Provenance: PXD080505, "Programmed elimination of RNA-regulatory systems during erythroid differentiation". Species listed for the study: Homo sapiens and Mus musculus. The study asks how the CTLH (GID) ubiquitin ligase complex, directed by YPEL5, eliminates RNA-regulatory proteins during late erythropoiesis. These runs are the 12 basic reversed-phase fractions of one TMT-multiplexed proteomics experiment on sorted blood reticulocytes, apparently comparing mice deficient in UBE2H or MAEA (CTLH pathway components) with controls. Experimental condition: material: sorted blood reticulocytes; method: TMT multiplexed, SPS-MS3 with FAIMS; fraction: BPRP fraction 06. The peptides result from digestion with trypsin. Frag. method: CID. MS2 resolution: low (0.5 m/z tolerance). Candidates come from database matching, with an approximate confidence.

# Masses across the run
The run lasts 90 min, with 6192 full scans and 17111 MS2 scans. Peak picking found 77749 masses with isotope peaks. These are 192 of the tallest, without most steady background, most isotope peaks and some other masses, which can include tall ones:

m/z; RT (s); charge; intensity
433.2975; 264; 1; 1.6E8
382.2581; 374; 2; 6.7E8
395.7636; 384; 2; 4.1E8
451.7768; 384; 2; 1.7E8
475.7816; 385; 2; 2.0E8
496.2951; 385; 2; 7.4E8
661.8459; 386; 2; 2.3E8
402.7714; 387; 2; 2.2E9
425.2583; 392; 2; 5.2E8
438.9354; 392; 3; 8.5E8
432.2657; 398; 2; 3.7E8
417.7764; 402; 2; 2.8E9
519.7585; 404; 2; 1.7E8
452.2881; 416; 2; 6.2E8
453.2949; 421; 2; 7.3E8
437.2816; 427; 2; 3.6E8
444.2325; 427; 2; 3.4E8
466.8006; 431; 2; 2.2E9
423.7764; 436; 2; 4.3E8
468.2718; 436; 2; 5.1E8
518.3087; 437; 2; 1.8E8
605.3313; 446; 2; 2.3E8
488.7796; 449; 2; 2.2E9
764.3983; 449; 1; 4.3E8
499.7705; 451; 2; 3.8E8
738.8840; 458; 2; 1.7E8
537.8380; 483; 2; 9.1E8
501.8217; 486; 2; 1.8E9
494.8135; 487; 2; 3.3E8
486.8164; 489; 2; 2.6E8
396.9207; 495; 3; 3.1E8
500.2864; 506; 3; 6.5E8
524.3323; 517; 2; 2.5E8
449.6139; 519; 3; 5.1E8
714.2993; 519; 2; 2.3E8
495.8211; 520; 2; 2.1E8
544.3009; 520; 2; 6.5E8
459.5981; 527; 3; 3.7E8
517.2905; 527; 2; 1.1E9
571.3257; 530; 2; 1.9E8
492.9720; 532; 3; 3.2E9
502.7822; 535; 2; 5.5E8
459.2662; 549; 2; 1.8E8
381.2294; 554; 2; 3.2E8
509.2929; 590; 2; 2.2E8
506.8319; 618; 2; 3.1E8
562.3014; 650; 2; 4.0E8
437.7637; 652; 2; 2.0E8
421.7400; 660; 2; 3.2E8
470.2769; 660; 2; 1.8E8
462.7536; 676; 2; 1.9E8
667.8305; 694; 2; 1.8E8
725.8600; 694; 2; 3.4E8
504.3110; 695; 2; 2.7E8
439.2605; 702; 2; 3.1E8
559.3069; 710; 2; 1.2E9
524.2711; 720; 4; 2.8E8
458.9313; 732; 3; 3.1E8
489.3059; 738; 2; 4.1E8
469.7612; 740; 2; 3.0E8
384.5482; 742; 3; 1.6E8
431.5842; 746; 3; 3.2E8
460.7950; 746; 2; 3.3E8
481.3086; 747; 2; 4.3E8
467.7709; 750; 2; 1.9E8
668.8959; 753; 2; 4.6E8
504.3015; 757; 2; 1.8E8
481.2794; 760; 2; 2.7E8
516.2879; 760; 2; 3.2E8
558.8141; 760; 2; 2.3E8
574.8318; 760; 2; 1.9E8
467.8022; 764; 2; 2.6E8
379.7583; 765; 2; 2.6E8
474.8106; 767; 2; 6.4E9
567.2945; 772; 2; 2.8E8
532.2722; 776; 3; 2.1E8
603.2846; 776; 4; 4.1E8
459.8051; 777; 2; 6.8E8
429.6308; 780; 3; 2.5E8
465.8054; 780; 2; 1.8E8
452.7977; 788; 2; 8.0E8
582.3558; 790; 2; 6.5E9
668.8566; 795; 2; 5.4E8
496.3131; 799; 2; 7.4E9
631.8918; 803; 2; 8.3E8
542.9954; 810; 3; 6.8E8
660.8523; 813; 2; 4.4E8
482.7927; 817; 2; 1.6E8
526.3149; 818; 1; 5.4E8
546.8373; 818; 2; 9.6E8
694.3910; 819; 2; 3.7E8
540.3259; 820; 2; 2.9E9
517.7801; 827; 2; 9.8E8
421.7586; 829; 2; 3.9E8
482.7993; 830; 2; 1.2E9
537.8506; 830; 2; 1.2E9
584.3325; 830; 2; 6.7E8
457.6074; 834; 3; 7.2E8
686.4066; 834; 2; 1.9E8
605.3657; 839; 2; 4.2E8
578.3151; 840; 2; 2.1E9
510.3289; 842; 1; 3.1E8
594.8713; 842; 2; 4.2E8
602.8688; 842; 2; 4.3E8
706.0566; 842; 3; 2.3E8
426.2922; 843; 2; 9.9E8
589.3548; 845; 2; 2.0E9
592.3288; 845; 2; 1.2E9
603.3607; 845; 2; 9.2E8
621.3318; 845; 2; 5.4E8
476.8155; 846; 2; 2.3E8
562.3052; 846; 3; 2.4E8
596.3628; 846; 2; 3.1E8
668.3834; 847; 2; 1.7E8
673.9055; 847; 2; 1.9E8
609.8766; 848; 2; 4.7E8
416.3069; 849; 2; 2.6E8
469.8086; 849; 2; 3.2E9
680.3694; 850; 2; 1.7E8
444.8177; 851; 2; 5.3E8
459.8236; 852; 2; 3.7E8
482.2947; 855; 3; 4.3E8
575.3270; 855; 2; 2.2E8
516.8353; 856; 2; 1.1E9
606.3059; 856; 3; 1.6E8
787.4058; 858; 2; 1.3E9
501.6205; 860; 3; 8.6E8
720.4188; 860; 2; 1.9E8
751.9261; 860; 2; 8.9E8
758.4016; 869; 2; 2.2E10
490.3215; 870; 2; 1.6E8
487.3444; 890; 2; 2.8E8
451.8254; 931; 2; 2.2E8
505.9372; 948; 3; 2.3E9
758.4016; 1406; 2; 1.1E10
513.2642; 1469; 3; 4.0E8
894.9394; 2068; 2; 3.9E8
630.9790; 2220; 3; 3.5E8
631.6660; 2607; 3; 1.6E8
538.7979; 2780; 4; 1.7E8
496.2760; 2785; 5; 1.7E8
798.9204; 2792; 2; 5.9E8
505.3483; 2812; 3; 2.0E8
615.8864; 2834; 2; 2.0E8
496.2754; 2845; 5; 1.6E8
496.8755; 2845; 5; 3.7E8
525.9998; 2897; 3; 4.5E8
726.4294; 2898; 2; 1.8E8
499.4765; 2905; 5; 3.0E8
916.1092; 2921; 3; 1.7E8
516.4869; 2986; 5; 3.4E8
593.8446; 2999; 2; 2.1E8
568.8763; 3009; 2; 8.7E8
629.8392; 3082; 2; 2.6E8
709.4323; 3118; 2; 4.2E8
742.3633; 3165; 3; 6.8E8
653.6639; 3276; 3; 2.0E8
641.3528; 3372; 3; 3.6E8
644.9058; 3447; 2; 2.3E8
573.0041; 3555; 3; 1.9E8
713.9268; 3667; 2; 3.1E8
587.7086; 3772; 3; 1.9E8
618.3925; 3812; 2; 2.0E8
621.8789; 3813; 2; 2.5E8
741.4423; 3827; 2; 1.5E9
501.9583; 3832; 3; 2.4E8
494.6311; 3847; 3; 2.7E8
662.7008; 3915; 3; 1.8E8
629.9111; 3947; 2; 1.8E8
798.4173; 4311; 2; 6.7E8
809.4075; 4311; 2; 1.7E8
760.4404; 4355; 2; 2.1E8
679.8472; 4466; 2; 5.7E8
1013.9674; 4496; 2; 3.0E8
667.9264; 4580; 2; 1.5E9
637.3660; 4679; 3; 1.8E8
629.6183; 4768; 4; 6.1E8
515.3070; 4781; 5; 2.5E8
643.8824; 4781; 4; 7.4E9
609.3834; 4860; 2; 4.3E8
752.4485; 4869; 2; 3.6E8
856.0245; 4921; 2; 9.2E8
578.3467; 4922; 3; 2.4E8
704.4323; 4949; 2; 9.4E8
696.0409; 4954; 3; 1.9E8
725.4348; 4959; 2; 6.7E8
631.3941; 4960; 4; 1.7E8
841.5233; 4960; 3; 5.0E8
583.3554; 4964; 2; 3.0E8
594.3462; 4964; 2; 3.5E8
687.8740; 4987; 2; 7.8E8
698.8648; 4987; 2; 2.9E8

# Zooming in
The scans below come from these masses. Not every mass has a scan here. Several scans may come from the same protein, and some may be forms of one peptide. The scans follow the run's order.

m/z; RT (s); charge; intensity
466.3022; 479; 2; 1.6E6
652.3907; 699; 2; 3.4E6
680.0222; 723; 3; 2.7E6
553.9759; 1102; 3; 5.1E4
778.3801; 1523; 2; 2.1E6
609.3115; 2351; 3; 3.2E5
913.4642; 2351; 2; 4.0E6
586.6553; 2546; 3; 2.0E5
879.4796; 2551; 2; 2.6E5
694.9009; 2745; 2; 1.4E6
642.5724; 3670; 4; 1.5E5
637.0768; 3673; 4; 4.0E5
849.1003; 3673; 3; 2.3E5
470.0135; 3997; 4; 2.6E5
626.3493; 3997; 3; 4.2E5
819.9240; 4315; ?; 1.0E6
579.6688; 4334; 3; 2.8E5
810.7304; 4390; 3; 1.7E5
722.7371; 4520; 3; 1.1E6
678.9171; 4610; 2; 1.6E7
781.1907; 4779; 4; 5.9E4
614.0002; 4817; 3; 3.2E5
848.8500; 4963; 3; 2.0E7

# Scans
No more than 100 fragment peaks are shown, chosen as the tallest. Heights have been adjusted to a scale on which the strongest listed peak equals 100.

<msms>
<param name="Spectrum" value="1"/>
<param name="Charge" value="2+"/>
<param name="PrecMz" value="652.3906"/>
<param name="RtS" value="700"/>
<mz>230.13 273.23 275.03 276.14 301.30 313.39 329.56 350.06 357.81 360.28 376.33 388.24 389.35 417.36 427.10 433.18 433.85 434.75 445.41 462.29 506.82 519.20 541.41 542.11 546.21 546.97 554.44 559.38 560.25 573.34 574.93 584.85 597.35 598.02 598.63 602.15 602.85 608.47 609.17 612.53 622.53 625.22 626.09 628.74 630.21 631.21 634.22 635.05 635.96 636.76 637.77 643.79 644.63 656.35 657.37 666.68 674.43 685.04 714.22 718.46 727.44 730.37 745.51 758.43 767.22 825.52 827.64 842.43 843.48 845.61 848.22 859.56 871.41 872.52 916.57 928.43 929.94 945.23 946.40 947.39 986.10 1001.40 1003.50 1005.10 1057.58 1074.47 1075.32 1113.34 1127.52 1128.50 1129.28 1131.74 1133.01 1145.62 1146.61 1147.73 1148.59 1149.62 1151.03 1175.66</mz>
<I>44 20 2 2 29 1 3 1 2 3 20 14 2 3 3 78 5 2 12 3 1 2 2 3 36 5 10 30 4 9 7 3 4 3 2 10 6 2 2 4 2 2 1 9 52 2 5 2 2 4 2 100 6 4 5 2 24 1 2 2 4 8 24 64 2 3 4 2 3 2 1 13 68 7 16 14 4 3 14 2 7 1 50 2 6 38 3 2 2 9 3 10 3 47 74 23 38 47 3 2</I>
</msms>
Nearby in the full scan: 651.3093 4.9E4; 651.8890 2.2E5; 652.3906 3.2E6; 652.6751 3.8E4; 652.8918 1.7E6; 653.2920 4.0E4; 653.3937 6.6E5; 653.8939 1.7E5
Peptide call: (+229.16)-ASGNAQIGK(+229.16) (99%)
Annotated peaks:
ion	m/z
a1	273.23
b1	301.30
a2	360.28
y1	376.33
b2	388.24
b2 isotope	389.35
a3	417.36
y2	433.18
b3	445.41
y3	546.21
b4	559.38
b4 isotope	560.25
b5	630.21
b5 isotope	631.21
prec-H2O^2+	643.79
y4-NH3	657.37
y4	674.43
a6	730.37
y5	745.51
b6	758.43
a7	843.48
y6	859.56
b7	871.41
b7 isotope	872.52
y7	916.57
b8	928.43
y8	1003.50

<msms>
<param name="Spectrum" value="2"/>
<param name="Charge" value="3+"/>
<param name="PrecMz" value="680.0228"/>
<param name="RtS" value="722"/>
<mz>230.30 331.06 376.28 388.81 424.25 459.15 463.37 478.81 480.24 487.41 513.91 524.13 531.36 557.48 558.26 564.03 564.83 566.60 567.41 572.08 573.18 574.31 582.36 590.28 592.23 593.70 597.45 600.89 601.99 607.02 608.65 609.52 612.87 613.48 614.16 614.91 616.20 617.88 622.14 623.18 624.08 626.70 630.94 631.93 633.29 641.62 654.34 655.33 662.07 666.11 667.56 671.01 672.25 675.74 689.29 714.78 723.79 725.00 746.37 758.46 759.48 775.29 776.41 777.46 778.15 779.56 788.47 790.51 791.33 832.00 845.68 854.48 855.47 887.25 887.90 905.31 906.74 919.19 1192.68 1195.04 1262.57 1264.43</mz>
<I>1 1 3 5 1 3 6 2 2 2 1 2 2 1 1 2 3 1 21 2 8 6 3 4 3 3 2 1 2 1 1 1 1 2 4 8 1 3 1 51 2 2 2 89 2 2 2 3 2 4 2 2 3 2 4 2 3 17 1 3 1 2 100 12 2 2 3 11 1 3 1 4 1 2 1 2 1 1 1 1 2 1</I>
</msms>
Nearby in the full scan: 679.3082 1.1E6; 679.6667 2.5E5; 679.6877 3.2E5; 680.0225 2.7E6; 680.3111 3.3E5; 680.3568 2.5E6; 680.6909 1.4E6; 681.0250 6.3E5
Peptide call: SNEQMVSEK(+229.16)PSESK(+229.16) (99%)
Annotated peaks:
ion	m/z
y1	376.28
b4	459.15
y2	463.37
y6^2+	567.41
b5-NH3	573.18
b5	590.28
y3	592.23
b9^2+ or y7^2+	631.93
b6-NH3	672.25
b6	689.29
b11^2+	723.79
y9^2+	725.00
y5-H2O	758.46
y5-H2O isotope	759.48
y5	776.41
y5 isotope	777.46
b12^2+	788.47
y10^2+	790.51
b13^2+	832.00
y11^2+	854.48

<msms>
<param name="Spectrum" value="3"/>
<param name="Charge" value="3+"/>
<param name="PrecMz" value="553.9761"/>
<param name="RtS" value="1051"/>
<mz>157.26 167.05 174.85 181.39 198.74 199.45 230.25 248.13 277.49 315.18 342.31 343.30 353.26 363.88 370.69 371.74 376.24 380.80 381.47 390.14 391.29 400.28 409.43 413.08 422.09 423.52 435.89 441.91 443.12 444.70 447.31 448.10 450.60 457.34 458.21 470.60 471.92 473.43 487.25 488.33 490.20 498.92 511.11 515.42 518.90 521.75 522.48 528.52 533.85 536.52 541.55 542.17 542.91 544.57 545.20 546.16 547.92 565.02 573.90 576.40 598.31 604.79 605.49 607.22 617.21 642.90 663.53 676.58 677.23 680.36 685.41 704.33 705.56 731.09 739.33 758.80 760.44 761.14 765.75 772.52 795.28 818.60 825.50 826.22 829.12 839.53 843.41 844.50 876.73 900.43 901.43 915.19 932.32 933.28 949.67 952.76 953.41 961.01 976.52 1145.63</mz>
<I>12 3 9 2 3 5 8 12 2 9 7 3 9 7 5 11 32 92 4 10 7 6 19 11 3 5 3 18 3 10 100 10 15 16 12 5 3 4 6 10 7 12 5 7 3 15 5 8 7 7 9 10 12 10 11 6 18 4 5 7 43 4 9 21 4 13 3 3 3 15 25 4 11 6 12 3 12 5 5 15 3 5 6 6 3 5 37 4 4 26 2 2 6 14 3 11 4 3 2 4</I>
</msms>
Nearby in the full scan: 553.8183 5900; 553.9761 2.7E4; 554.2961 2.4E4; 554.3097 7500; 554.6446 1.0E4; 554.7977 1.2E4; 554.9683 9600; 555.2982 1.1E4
Peptide call: (+229.16)-NIPMSAGPSEAK(+229.16) (99%)
Annotated peaks:
ion	m/z
y1	376.24
y5^2+	380.80
y6^2+	409.43
b7-H2O^2+	441.91
y7^2+	444.70
y2	447.31
b7^2+	450.60
b2	457.34
y8^2+	488.33
b9^2+	542.91
y3	576.40
b10-H2O^2+	598.31
b10^2+	607.22
b11^2+	642.90
y4	663.53
b4	685.41
y5	760.44
b5	772.52
b6	843.41
b6 isotope	844.50
b7	900.43
b7 isotope	901.43

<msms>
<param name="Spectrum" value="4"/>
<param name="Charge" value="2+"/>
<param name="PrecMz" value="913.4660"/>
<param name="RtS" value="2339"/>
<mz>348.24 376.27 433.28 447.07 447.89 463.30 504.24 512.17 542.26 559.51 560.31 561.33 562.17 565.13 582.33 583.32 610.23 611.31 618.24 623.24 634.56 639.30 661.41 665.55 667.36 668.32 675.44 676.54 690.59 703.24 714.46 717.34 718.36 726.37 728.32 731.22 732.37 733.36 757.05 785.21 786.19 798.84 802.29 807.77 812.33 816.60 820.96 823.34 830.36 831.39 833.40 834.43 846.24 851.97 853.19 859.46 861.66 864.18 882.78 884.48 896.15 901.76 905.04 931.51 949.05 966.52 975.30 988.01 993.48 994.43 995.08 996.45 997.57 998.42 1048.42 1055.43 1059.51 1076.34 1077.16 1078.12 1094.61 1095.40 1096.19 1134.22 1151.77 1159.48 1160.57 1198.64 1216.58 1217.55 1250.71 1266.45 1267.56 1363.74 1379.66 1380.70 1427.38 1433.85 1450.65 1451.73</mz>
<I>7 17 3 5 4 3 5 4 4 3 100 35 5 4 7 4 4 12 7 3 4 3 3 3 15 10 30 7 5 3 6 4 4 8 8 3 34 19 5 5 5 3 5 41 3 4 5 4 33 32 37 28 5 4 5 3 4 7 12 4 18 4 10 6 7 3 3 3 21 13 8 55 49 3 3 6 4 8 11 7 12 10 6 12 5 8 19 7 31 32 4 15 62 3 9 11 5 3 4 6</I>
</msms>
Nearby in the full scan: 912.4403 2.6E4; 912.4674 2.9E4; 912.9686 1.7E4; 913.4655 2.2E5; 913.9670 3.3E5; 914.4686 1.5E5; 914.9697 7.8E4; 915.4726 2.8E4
Peptide call: VLYAYGYYTGDPSK(+229.16) (99%)
Annotated peaks:
ion	m/z
a3	348.24
y1 or b3	376.27
y2	463.30
y3	560.31
y3 isotope	561.33
a5	582.33
b5	610.23
a6	639.30
b6	667.36
y4	675.44
y4 isotope	676.54
y5-H2O	714.46
y5	732.37
y5 isotope	733.36
y12^2+	807.77
b7-H2O	812.33
b7	830.36
y6	833.40
b8	993.48
b8 isotope	994.43
y7	996.45
b9	1094.61
y8	1159.48
y9-H2O	1198.64
y9	1216.58
b11	1266.45
b12	1363.74
y10	1379.66

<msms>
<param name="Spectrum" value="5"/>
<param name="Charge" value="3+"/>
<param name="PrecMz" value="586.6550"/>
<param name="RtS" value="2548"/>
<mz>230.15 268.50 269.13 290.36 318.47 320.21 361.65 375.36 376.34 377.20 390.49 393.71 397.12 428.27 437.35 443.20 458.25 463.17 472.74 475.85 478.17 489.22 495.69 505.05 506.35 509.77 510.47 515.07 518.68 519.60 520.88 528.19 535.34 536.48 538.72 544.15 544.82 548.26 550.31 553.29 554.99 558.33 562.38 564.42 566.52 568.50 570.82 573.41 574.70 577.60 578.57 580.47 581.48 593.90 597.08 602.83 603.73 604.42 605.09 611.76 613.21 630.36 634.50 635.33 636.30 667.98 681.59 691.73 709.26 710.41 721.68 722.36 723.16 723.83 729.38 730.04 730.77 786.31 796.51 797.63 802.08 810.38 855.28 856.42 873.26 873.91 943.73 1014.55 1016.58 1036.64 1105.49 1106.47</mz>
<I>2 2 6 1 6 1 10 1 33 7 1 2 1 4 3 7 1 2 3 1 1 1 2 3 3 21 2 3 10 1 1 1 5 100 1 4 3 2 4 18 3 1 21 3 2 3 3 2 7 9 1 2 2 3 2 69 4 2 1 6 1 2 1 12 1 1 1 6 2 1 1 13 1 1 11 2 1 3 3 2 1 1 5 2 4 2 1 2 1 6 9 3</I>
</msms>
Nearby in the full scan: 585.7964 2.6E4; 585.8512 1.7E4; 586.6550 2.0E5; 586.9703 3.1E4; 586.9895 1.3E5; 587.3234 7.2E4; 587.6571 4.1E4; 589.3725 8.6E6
Peptide call: (+229.16)-ETIGVGSYSVC(+57.02)K(+229.16) (99%)
Annotated peaks:
ion	m/z
y4^2+	361.65
y1	376.34
y1 isotope	377.20
b6^2+	393.71
b7^2+	437.35
b8-H2O^2+	509.77
b8^2+	518.68
y2	536.48
b9-H2O^2+	553.29
b9^2+	562.38
b3	573.41
b10-H2O^2+	602.83
b4	630.36
y3	635.33
y3 isotope	636.30
y4	722.36
y4 isotope	723.16
b5	729.38
b8	1036.64
b9-H2O	1105.49
b9-H2O isotope	1106.47

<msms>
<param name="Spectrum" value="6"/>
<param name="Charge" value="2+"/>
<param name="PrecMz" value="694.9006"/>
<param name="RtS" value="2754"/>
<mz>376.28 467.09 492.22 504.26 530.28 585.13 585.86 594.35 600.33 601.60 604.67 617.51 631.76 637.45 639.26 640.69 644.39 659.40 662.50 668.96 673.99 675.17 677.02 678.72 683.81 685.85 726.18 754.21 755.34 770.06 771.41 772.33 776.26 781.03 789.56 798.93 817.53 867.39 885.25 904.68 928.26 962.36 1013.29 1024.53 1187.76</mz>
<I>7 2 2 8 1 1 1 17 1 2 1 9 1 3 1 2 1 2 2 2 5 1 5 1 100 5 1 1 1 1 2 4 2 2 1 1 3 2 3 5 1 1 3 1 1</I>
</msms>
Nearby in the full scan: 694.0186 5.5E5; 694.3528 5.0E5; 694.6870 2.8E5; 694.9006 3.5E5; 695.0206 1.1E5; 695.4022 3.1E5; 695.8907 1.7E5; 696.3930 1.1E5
Peptide call: SNPSVSSLLQK(+229.16) (99%)
Annotated peaks:
ion	m/z
y1	376.28
b5-H2O	467.09
y2	504.26
y9^2+	594.35
y3	617.51
prec-H2O^2+	685.85
b8	772.33
y5	817.53
b9-H2O	867.39
b9	885.25
y6	904.68
b10	1013.29

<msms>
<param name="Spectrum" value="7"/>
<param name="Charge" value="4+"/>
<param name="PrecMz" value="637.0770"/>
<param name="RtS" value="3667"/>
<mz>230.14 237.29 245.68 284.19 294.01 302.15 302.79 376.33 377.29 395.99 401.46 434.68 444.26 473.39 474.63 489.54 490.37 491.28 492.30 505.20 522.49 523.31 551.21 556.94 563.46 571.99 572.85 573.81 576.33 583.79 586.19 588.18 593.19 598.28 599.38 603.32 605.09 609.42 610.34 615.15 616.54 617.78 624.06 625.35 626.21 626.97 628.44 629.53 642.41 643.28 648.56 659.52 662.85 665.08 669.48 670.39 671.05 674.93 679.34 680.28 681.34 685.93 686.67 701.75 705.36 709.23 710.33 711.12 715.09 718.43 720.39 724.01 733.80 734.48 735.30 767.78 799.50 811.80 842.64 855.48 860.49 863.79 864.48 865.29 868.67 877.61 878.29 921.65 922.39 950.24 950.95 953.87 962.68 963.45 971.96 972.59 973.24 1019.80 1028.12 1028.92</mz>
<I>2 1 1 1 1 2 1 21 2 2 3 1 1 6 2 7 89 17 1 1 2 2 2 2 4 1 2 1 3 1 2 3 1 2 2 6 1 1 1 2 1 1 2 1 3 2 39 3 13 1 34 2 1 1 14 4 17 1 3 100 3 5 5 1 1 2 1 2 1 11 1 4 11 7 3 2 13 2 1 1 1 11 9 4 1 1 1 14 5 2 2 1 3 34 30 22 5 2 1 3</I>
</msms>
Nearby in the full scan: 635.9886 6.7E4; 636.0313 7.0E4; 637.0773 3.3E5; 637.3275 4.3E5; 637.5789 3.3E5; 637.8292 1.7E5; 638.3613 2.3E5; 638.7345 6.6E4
Peptide call: (+229.16)-LDSAEDQHLVEMEDTLNK(+229.16) (99%)
Annotated peaks:
ion	m/z
y1	376.33
y1 isotope	377.29
y2-NH3	473.39
y2	490.37
y2 isotope	491.28
b8^2+	563.46
y3	603.32
b10^2+	669.48
y10^2+	711.12
b11^2+	733.80
b12^2+	799.50
b13^2+	863.79
b14^2+	921.65
b15^2+	971.96

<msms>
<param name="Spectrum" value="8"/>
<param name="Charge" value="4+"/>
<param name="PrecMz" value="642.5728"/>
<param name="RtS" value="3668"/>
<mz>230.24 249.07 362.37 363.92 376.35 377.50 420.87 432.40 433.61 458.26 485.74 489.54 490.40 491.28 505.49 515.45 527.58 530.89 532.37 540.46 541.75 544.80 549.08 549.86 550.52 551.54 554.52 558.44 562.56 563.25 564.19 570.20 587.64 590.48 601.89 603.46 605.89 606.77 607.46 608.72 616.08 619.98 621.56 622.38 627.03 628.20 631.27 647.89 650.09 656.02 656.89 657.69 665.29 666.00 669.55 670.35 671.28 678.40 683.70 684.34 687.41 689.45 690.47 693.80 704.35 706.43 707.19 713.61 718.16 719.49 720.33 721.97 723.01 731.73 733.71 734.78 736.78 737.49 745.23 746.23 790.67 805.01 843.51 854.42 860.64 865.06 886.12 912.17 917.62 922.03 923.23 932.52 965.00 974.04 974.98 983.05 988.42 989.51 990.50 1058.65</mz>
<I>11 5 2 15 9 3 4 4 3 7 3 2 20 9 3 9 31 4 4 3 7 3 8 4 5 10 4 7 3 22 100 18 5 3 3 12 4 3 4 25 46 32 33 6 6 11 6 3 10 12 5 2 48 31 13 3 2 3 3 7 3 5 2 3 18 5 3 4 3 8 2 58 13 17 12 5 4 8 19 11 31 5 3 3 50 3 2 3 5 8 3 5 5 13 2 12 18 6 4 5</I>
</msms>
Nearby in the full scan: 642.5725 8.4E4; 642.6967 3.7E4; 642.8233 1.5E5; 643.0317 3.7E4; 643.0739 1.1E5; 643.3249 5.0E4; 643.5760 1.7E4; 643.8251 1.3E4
Against scan 7, the neutral mass is about 21.98 Da heavier. The peaks in common include that scan's b8^2+, b10^2+, b11^2+, y1, y2 and y3. Shifted by that mass, divided by the ion's charge: that scan's b15^2+ to 983.05, y10^2+ to 721.97.
Peptide call: (+229.16)-LDSAEDQHLVEMEDTLNK(+229.16) + a sodium ion in place of a proton (+21.982 Da) (site open) (90%)
Annotated peaks:
ion	m/z
y1	376.35
y1 isotope	377.50
b2	458.26
y2	490.40
y2 isotope	491.28
y11^3+	527.58
y7^2+	551.54
b8^2+	563.25
y12^3+	570.20
y3	603.46
b4 or y8^2+	616.08
b9^2+	619.98
y9^2+	665.29
b10^2+	669.55
y4	704.35
y10^2+	721.97
b11^2+	733.71
b5	745.23
b5 isotope	746.23
y11^2+	790.67
b15-H2O^2+	974.04
b15^2+	983.05
b7	988.42
b7 isotope	989.51

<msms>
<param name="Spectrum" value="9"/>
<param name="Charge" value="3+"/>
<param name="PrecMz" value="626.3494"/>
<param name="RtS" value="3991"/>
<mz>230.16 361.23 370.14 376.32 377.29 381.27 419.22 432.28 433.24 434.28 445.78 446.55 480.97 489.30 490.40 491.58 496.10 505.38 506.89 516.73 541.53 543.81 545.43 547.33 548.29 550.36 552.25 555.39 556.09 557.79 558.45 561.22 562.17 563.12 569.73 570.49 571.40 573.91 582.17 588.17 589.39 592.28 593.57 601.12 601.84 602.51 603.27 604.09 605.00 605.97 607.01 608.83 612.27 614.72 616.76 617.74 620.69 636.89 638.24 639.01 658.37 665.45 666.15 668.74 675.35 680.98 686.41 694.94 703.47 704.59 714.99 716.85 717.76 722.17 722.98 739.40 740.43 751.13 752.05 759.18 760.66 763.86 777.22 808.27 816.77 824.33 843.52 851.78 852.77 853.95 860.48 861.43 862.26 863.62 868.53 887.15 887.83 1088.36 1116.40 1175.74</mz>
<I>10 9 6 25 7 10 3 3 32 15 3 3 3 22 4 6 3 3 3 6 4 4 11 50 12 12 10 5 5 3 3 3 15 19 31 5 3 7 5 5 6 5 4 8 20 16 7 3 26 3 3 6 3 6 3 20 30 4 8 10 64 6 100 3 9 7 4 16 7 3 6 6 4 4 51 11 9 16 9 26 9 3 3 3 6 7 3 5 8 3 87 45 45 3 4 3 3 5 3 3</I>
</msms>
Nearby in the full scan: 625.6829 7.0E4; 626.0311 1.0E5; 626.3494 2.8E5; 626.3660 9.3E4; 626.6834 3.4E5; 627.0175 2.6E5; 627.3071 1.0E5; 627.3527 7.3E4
Peptide call: (+229.16)-MADGVANVEHILK(+229.16), carrying a sodium ion in place of a proton (+21.982 Da) at an undetermined site (90%)
Annotated peaks:
ion	m/z
b1	361.23
y1	376.32
y1 isotope	377.29
b2	432.28
y2	489.30
y2 isotope	490.40
b3	547.33
b3 isotope	548.29
y7^2+	552.25
b9^2+	569.73
y3	602.51
prec-H2O^3+	620.69
b10^2+	638.24
y10^2+	666.15
a5	675.35
b11^2+	694.94
b5	703.47
b5 isotope	704.59
y4	739.40
y12^2+	759.18

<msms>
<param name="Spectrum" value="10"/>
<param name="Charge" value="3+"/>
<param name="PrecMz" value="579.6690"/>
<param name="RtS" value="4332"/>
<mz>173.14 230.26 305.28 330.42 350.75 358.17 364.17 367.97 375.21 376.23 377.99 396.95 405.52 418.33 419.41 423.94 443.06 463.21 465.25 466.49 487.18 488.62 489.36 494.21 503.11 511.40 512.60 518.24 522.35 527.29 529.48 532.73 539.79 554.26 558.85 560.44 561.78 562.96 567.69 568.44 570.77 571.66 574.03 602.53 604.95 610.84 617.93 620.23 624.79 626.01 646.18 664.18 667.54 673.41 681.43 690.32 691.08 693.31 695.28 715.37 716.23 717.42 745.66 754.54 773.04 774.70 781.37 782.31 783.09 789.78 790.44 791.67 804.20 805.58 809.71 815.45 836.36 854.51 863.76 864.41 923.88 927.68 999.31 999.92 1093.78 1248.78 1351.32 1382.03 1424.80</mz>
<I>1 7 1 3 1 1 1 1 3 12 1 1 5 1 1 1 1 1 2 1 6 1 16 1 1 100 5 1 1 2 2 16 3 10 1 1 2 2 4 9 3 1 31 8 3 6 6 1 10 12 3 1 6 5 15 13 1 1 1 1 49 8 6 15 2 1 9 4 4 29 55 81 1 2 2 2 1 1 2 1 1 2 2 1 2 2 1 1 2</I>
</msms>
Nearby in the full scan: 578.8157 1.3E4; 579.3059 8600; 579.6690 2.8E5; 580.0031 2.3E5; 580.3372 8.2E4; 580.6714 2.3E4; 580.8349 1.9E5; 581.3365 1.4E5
Peptide call: unassigned

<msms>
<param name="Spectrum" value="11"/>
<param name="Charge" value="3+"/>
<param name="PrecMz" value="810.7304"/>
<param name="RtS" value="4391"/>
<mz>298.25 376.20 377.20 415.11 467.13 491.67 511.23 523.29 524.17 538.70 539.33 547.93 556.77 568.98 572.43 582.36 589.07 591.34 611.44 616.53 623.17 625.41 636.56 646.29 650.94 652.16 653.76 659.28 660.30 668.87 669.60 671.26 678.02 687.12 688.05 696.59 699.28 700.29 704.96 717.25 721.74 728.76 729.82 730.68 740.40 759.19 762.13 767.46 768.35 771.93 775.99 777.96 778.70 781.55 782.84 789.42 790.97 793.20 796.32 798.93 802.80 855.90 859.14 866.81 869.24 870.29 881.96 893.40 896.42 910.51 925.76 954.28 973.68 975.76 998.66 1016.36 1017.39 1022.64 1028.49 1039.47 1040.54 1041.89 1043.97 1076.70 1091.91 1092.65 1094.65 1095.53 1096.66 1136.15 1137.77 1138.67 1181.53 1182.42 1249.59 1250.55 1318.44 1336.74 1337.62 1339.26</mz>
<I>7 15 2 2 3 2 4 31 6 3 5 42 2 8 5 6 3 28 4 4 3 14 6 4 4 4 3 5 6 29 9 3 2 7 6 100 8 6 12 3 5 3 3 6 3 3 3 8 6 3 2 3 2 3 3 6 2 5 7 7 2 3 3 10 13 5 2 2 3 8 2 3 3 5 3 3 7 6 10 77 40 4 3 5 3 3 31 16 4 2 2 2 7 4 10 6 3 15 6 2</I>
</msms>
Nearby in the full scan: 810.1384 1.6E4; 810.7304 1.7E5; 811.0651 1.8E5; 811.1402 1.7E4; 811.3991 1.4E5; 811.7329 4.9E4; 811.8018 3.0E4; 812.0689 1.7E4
Peptide call: (+229.16)-DYDWTEPLSPTEDEFK(+229.16) (99%)
Annotated peaks:
ion	m/z
y1	376.20
y1 isotope	377.20
y2	523.29
y2 isotope	524.17
y7^2+	547.93
y8^2+	591.34
b3	623.17
b8^2+	625.41
b9^2+	668.87
y10^2+	696.59
y4	767.46
y5	896.42
b5	910.51
b6	1039.47
b6 isotope	1040.54
y7	1094.65
y7 isotope	1095.53
y8	1181.53
y8 isotope	1182.42
b8	1249.59
b8 isotope	1250.55
b9	1336.74
b9 isotope	1337.62

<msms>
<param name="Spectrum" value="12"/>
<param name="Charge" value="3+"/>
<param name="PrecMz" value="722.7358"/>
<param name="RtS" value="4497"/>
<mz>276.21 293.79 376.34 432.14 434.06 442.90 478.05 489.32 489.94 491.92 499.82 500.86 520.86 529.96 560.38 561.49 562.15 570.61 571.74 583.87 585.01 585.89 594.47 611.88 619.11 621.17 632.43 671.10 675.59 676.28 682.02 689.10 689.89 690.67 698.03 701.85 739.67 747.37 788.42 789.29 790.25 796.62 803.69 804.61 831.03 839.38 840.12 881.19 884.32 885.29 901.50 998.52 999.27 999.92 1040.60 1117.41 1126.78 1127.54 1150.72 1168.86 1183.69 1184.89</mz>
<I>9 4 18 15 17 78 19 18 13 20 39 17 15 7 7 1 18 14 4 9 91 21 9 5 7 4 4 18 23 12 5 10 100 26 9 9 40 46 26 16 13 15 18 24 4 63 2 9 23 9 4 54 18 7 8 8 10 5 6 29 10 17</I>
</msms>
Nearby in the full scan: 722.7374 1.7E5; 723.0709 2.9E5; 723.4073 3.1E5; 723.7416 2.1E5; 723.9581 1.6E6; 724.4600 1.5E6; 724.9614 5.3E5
Peptide call: (+229.16)-SDWEHVGQPIVEALK(+229.16) (99%)
Annotated peaks:
ion	m/z
y1	376.34
b2	432.14
b5^2+	442.90
y2	489.32
y7^2+	499.82
b7^2+	520.86
y3	560.38
y3 isotope	561.49
b8^2+	585.01
b10^2+	689.89
b11^2+	739.67
b4	747.37
y5	788.42
y5 isotope	789.29
b13^2+	839.38
b5	884.32
b5 isotope	885.29
y6	901.50
y7	998.52
b7	1040.60
y8	1126.78
y9	1183.69

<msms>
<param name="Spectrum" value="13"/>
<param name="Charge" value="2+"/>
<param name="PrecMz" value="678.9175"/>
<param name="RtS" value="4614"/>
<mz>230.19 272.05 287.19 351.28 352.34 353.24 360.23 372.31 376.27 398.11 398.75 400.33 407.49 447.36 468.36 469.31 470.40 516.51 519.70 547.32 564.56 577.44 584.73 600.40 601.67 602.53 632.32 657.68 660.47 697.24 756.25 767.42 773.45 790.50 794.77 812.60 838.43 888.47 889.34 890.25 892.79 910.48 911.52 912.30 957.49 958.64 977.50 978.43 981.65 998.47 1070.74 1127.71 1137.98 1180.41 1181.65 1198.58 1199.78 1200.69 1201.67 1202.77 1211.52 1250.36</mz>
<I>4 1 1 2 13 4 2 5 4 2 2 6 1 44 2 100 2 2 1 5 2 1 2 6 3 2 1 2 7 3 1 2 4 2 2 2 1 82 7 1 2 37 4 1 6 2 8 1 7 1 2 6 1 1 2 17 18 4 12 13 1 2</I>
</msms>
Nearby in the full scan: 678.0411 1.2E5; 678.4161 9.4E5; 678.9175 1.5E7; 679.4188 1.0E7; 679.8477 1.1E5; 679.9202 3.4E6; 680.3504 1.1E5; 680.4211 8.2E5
Peptide call: (+229.16)-GLFIIDAK(+229.16) with a sodium ion in place of a proton (+21.982 Da) (unlocalised) (90%)
Annotated peaks:
ion	m/z
a2	372.31
y1	376.27
b2	400.33
y2	447.36
b3	547.32
b4	660.47
y4	697.24
b5	773.45
b6	910.48
b6 isotope	911.52
y6	957.49
y6 isotope	958.64
b7	981.65
y7	1070.74

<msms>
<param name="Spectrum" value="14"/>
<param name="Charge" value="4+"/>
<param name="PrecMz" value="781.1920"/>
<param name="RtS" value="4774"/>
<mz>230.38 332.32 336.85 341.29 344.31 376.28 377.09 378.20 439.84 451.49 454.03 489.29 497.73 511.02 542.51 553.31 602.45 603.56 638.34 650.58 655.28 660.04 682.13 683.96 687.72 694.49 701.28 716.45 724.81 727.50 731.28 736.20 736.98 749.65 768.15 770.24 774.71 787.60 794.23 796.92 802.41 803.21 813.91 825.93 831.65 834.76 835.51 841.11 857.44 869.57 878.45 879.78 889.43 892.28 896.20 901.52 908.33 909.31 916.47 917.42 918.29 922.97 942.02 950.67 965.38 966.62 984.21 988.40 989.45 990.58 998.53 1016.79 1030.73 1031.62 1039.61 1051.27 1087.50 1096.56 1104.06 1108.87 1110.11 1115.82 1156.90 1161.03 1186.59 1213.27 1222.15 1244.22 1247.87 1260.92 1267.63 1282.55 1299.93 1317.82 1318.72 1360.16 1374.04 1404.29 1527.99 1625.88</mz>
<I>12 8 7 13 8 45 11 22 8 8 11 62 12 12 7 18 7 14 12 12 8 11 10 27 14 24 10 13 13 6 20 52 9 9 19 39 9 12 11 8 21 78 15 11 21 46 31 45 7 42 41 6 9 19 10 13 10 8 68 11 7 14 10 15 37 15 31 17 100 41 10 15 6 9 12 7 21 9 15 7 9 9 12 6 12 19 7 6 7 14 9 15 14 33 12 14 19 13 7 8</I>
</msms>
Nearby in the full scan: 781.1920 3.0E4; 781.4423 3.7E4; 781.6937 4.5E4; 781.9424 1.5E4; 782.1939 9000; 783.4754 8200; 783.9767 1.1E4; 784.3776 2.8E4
Peptide call: (+229.16)-FFRPENTTVSTRPSVEQLSNLIK(+229.16) (99%)
Annotated peaks:
ion	m/z
y1	376.28
y2	489.29
b6^2+	511.02
y3	602.45
b15^3+	650.58
y4	716.45
b17^3+	736.20
y5	803.21
b20^3+	841.11
y13^2+	857.44
b21^3+ or a5	878.45
b5-NH3	889.43
y6	916.47
y6 isotope	917.42
y15^2+	950.67
b16-H2O^2+	1030.73
b16^2+	1039.61
y18^2+	1108.87
y20^2+	1222.15
b20^2+	1260.92
y21^2+	1299.93
b22^2+	1374.04

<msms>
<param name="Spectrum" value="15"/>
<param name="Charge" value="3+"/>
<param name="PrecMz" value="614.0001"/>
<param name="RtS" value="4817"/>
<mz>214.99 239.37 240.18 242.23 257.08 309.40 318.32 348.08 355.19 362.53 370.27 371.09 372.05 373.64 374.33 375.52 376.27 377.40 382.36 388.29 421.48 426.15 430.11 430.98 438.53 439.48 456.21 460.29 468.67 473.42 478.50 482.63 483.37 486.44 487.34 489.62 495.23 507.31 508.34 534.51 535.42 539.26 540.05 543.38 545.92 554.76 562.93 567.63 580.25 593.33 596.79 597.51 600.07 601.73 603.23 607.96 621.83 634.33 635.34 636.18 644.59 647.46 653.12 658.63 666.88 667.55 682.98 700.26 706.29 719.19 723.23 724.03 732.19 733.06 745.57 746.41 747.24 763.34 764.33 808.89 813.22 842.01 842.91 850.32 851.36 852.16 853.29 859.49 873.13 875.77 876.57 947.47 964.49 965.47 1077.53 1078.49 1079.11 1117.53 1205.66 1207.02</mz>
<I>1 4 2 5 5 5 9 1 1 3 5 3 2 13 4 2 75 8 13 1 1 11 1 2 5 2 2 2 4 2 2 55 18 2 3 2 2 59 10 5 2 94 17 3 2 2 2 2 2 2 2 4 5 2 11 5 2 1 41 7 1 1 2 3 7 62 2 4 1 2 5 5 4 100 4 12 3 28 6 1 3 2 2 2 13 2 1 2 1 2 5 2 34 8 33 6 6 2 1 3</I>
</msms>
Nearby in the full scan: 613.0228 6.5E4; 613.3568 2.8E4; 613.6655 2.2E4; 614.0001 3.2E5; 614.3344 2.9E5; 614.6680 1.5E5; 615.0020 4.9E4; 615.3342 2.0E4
Peptide call: (+229.16)-EGFC(+57.02)QLLQQMK(+229.16) (99%)
Annotated peaks:
ion	m/z
y3^2+	318.32
y1	376.27
y1 isotope	377.40
y4^2+	382.36
b5^2+	426.15
b6^2+	482.63
y6^2+	495.23
y2	507.31
y2 isotope	508.34
b7^2+	539.26
b8^2+	603.23
y3	635.34
y3 isotope	636.18
b9^2+	667.55
b4	723.23
b10^2+	733.06
y4-NH3	746.41
y4-NH3 isotope	747.24
y4	763.34
y4 isotope	764.33
b5	851.36
y5-NH3	859.49
y5	876.57
b6-NH3	947.47
b6	964.49
b6 isotope	965.47
b7	1077.53
b7 isotope	1078.49

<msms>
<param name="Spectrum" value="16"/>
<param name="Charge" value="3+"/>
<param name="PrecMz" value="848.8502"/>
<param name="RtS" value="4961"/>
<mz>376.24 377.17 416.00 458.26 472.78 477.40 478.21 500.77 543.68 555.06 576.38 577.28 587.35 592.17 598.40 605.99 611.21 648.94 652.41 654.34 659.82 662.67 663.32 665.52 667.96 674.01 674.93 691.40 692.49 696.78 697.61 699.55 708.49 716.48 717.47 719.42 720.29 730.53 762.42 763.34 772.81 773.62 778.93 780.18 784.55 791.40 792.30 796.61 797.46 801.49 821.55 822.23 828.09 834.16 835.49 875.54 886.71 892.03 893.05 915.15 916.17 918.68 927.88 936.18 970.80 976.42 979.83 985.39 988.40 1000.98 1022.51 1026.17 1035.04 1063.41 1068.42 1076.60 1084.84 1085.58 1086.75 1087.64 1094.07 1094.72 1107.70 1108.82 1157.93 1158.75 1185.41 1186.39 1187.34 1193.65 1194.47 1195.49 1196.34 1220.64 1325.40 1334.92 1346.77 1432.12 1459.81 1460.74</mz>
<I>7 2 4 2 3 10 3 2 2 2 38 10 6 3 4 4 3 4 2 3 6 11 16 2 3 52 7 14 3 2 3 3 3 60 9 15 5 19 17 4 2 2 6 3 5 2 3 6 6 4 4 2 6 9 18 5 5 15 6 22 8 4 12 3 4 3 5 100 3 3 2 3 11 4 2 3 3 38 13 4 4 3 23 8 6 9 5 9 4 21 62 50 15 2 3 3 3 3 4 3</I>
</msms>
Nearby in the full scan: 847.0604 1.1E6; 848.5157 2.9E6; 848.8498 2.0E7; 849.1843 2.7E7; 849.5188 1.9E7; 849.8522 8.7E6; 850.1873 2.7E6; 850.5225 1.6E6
Peptide call: unassigned

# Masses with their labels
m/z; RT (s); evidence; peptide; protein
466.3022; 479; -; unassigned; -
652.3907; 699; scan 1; (+229.16)-ASGNAQIGK(+229.16); Prdx2
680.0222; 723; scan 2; SNEQMVSEK(+229.16)PSESK(+229.16); Cast
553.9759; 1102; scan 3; (+229.16)-NIPMSAGPSEAK(+229.16); Inpp5d
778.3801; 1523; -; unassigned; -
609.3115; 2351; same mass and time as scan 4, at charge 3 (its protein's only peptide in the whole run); VLYAYGYYTGDPSK(+229.16); Mgst3 (rests on one peptide)
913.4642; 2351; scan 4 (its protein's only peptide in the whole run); VLYAYGYYTGDPSK(+229.16); Mgst3 (rests on one peptide)
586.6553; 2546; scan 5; (+229.16)-ETIGVGSYSVC(+57.02)K(+229.16); Rps6ka1
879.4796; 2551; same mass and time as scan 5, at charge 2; (+229.16)-ETIGVGSYSVC(+57.02)K(+229.16); Rps6ka1
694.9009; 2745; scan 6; SNPSVSSLLQK(+229.16); Gemin4
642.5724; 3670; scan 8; (+229.16)-LDSAEDQHLVEMEDTLNK(+229.16) + a sodium ion in place of a proton (+21.982 Da) (site open); Clip1
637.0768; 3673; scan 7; (+229.16)-LDSAEDQHLVEMEDTLNK(+229.16); Clip1
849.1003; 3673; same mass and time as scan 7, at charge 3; (+229.16)-LDSAEDQHLVEMEDTLNK(+229.16); Clip1
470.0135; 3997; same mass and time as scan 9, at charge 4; (+229.16)-MADGVANVEHILK(+229.16) with a sodium ion in place of a proton (+21.982 Da); the site is not settled; Nt5c3a
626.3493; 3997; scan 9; (+229.16)-MADGVANVEHILK(+229.16) plus a sodium ion in place of a proton (+21.982 Da), site not determined; Nt5c3a
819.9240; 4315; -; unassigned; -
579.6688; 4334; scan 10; unassigned; -
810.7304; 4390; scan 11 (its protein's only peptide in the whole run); (+229.16)-DYDWTEPLSPTEDEFK(+229.16); Dpp9 (rests on one peptide)
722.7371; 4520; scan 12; (+229.16)-SDWEHVGQPIVEALK(+229.16); Gemin4
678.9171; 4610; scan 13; (+229.16)-GLFIIDAK(+229.16) + a sodium ion in place of a proton (+21.982 Da) (site open); Prdx2
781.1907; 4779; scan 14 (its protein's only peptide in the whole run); (+229.16)-FFRPENTTVSTRPSVEQLSNLIK(+229.16); Trappc8 (rests on one peptide)
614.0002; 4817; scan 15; (+229.16)-EGFC(+57.02)QLLQQMK(+229.16); Inpp5d
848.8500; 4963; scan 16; unassigned; -

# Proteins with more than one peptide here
- Scans 1 and 13: 2 peptides of Peroxiredoxin-2 (Prdx2, Q61171). These scans cover residues 2-10 and 128-135 of its 198 residues.
- Scans 3 and 15: 2 peptides of Phosphatidylinositol 3,4,5-trisphosphate 5-phosphatase 1 (Inpp5d, Q9ES52). These scans cover residues 133-144 and 385-395 of its 1191 residues.
- Scans 6 and 12: 2 peptides of Gem (Nuclear organelle) associated protein 4 (Gemin4, Q6P6L6). These scans cover residues 37-51 and 1018-1028 of its 1058 residues.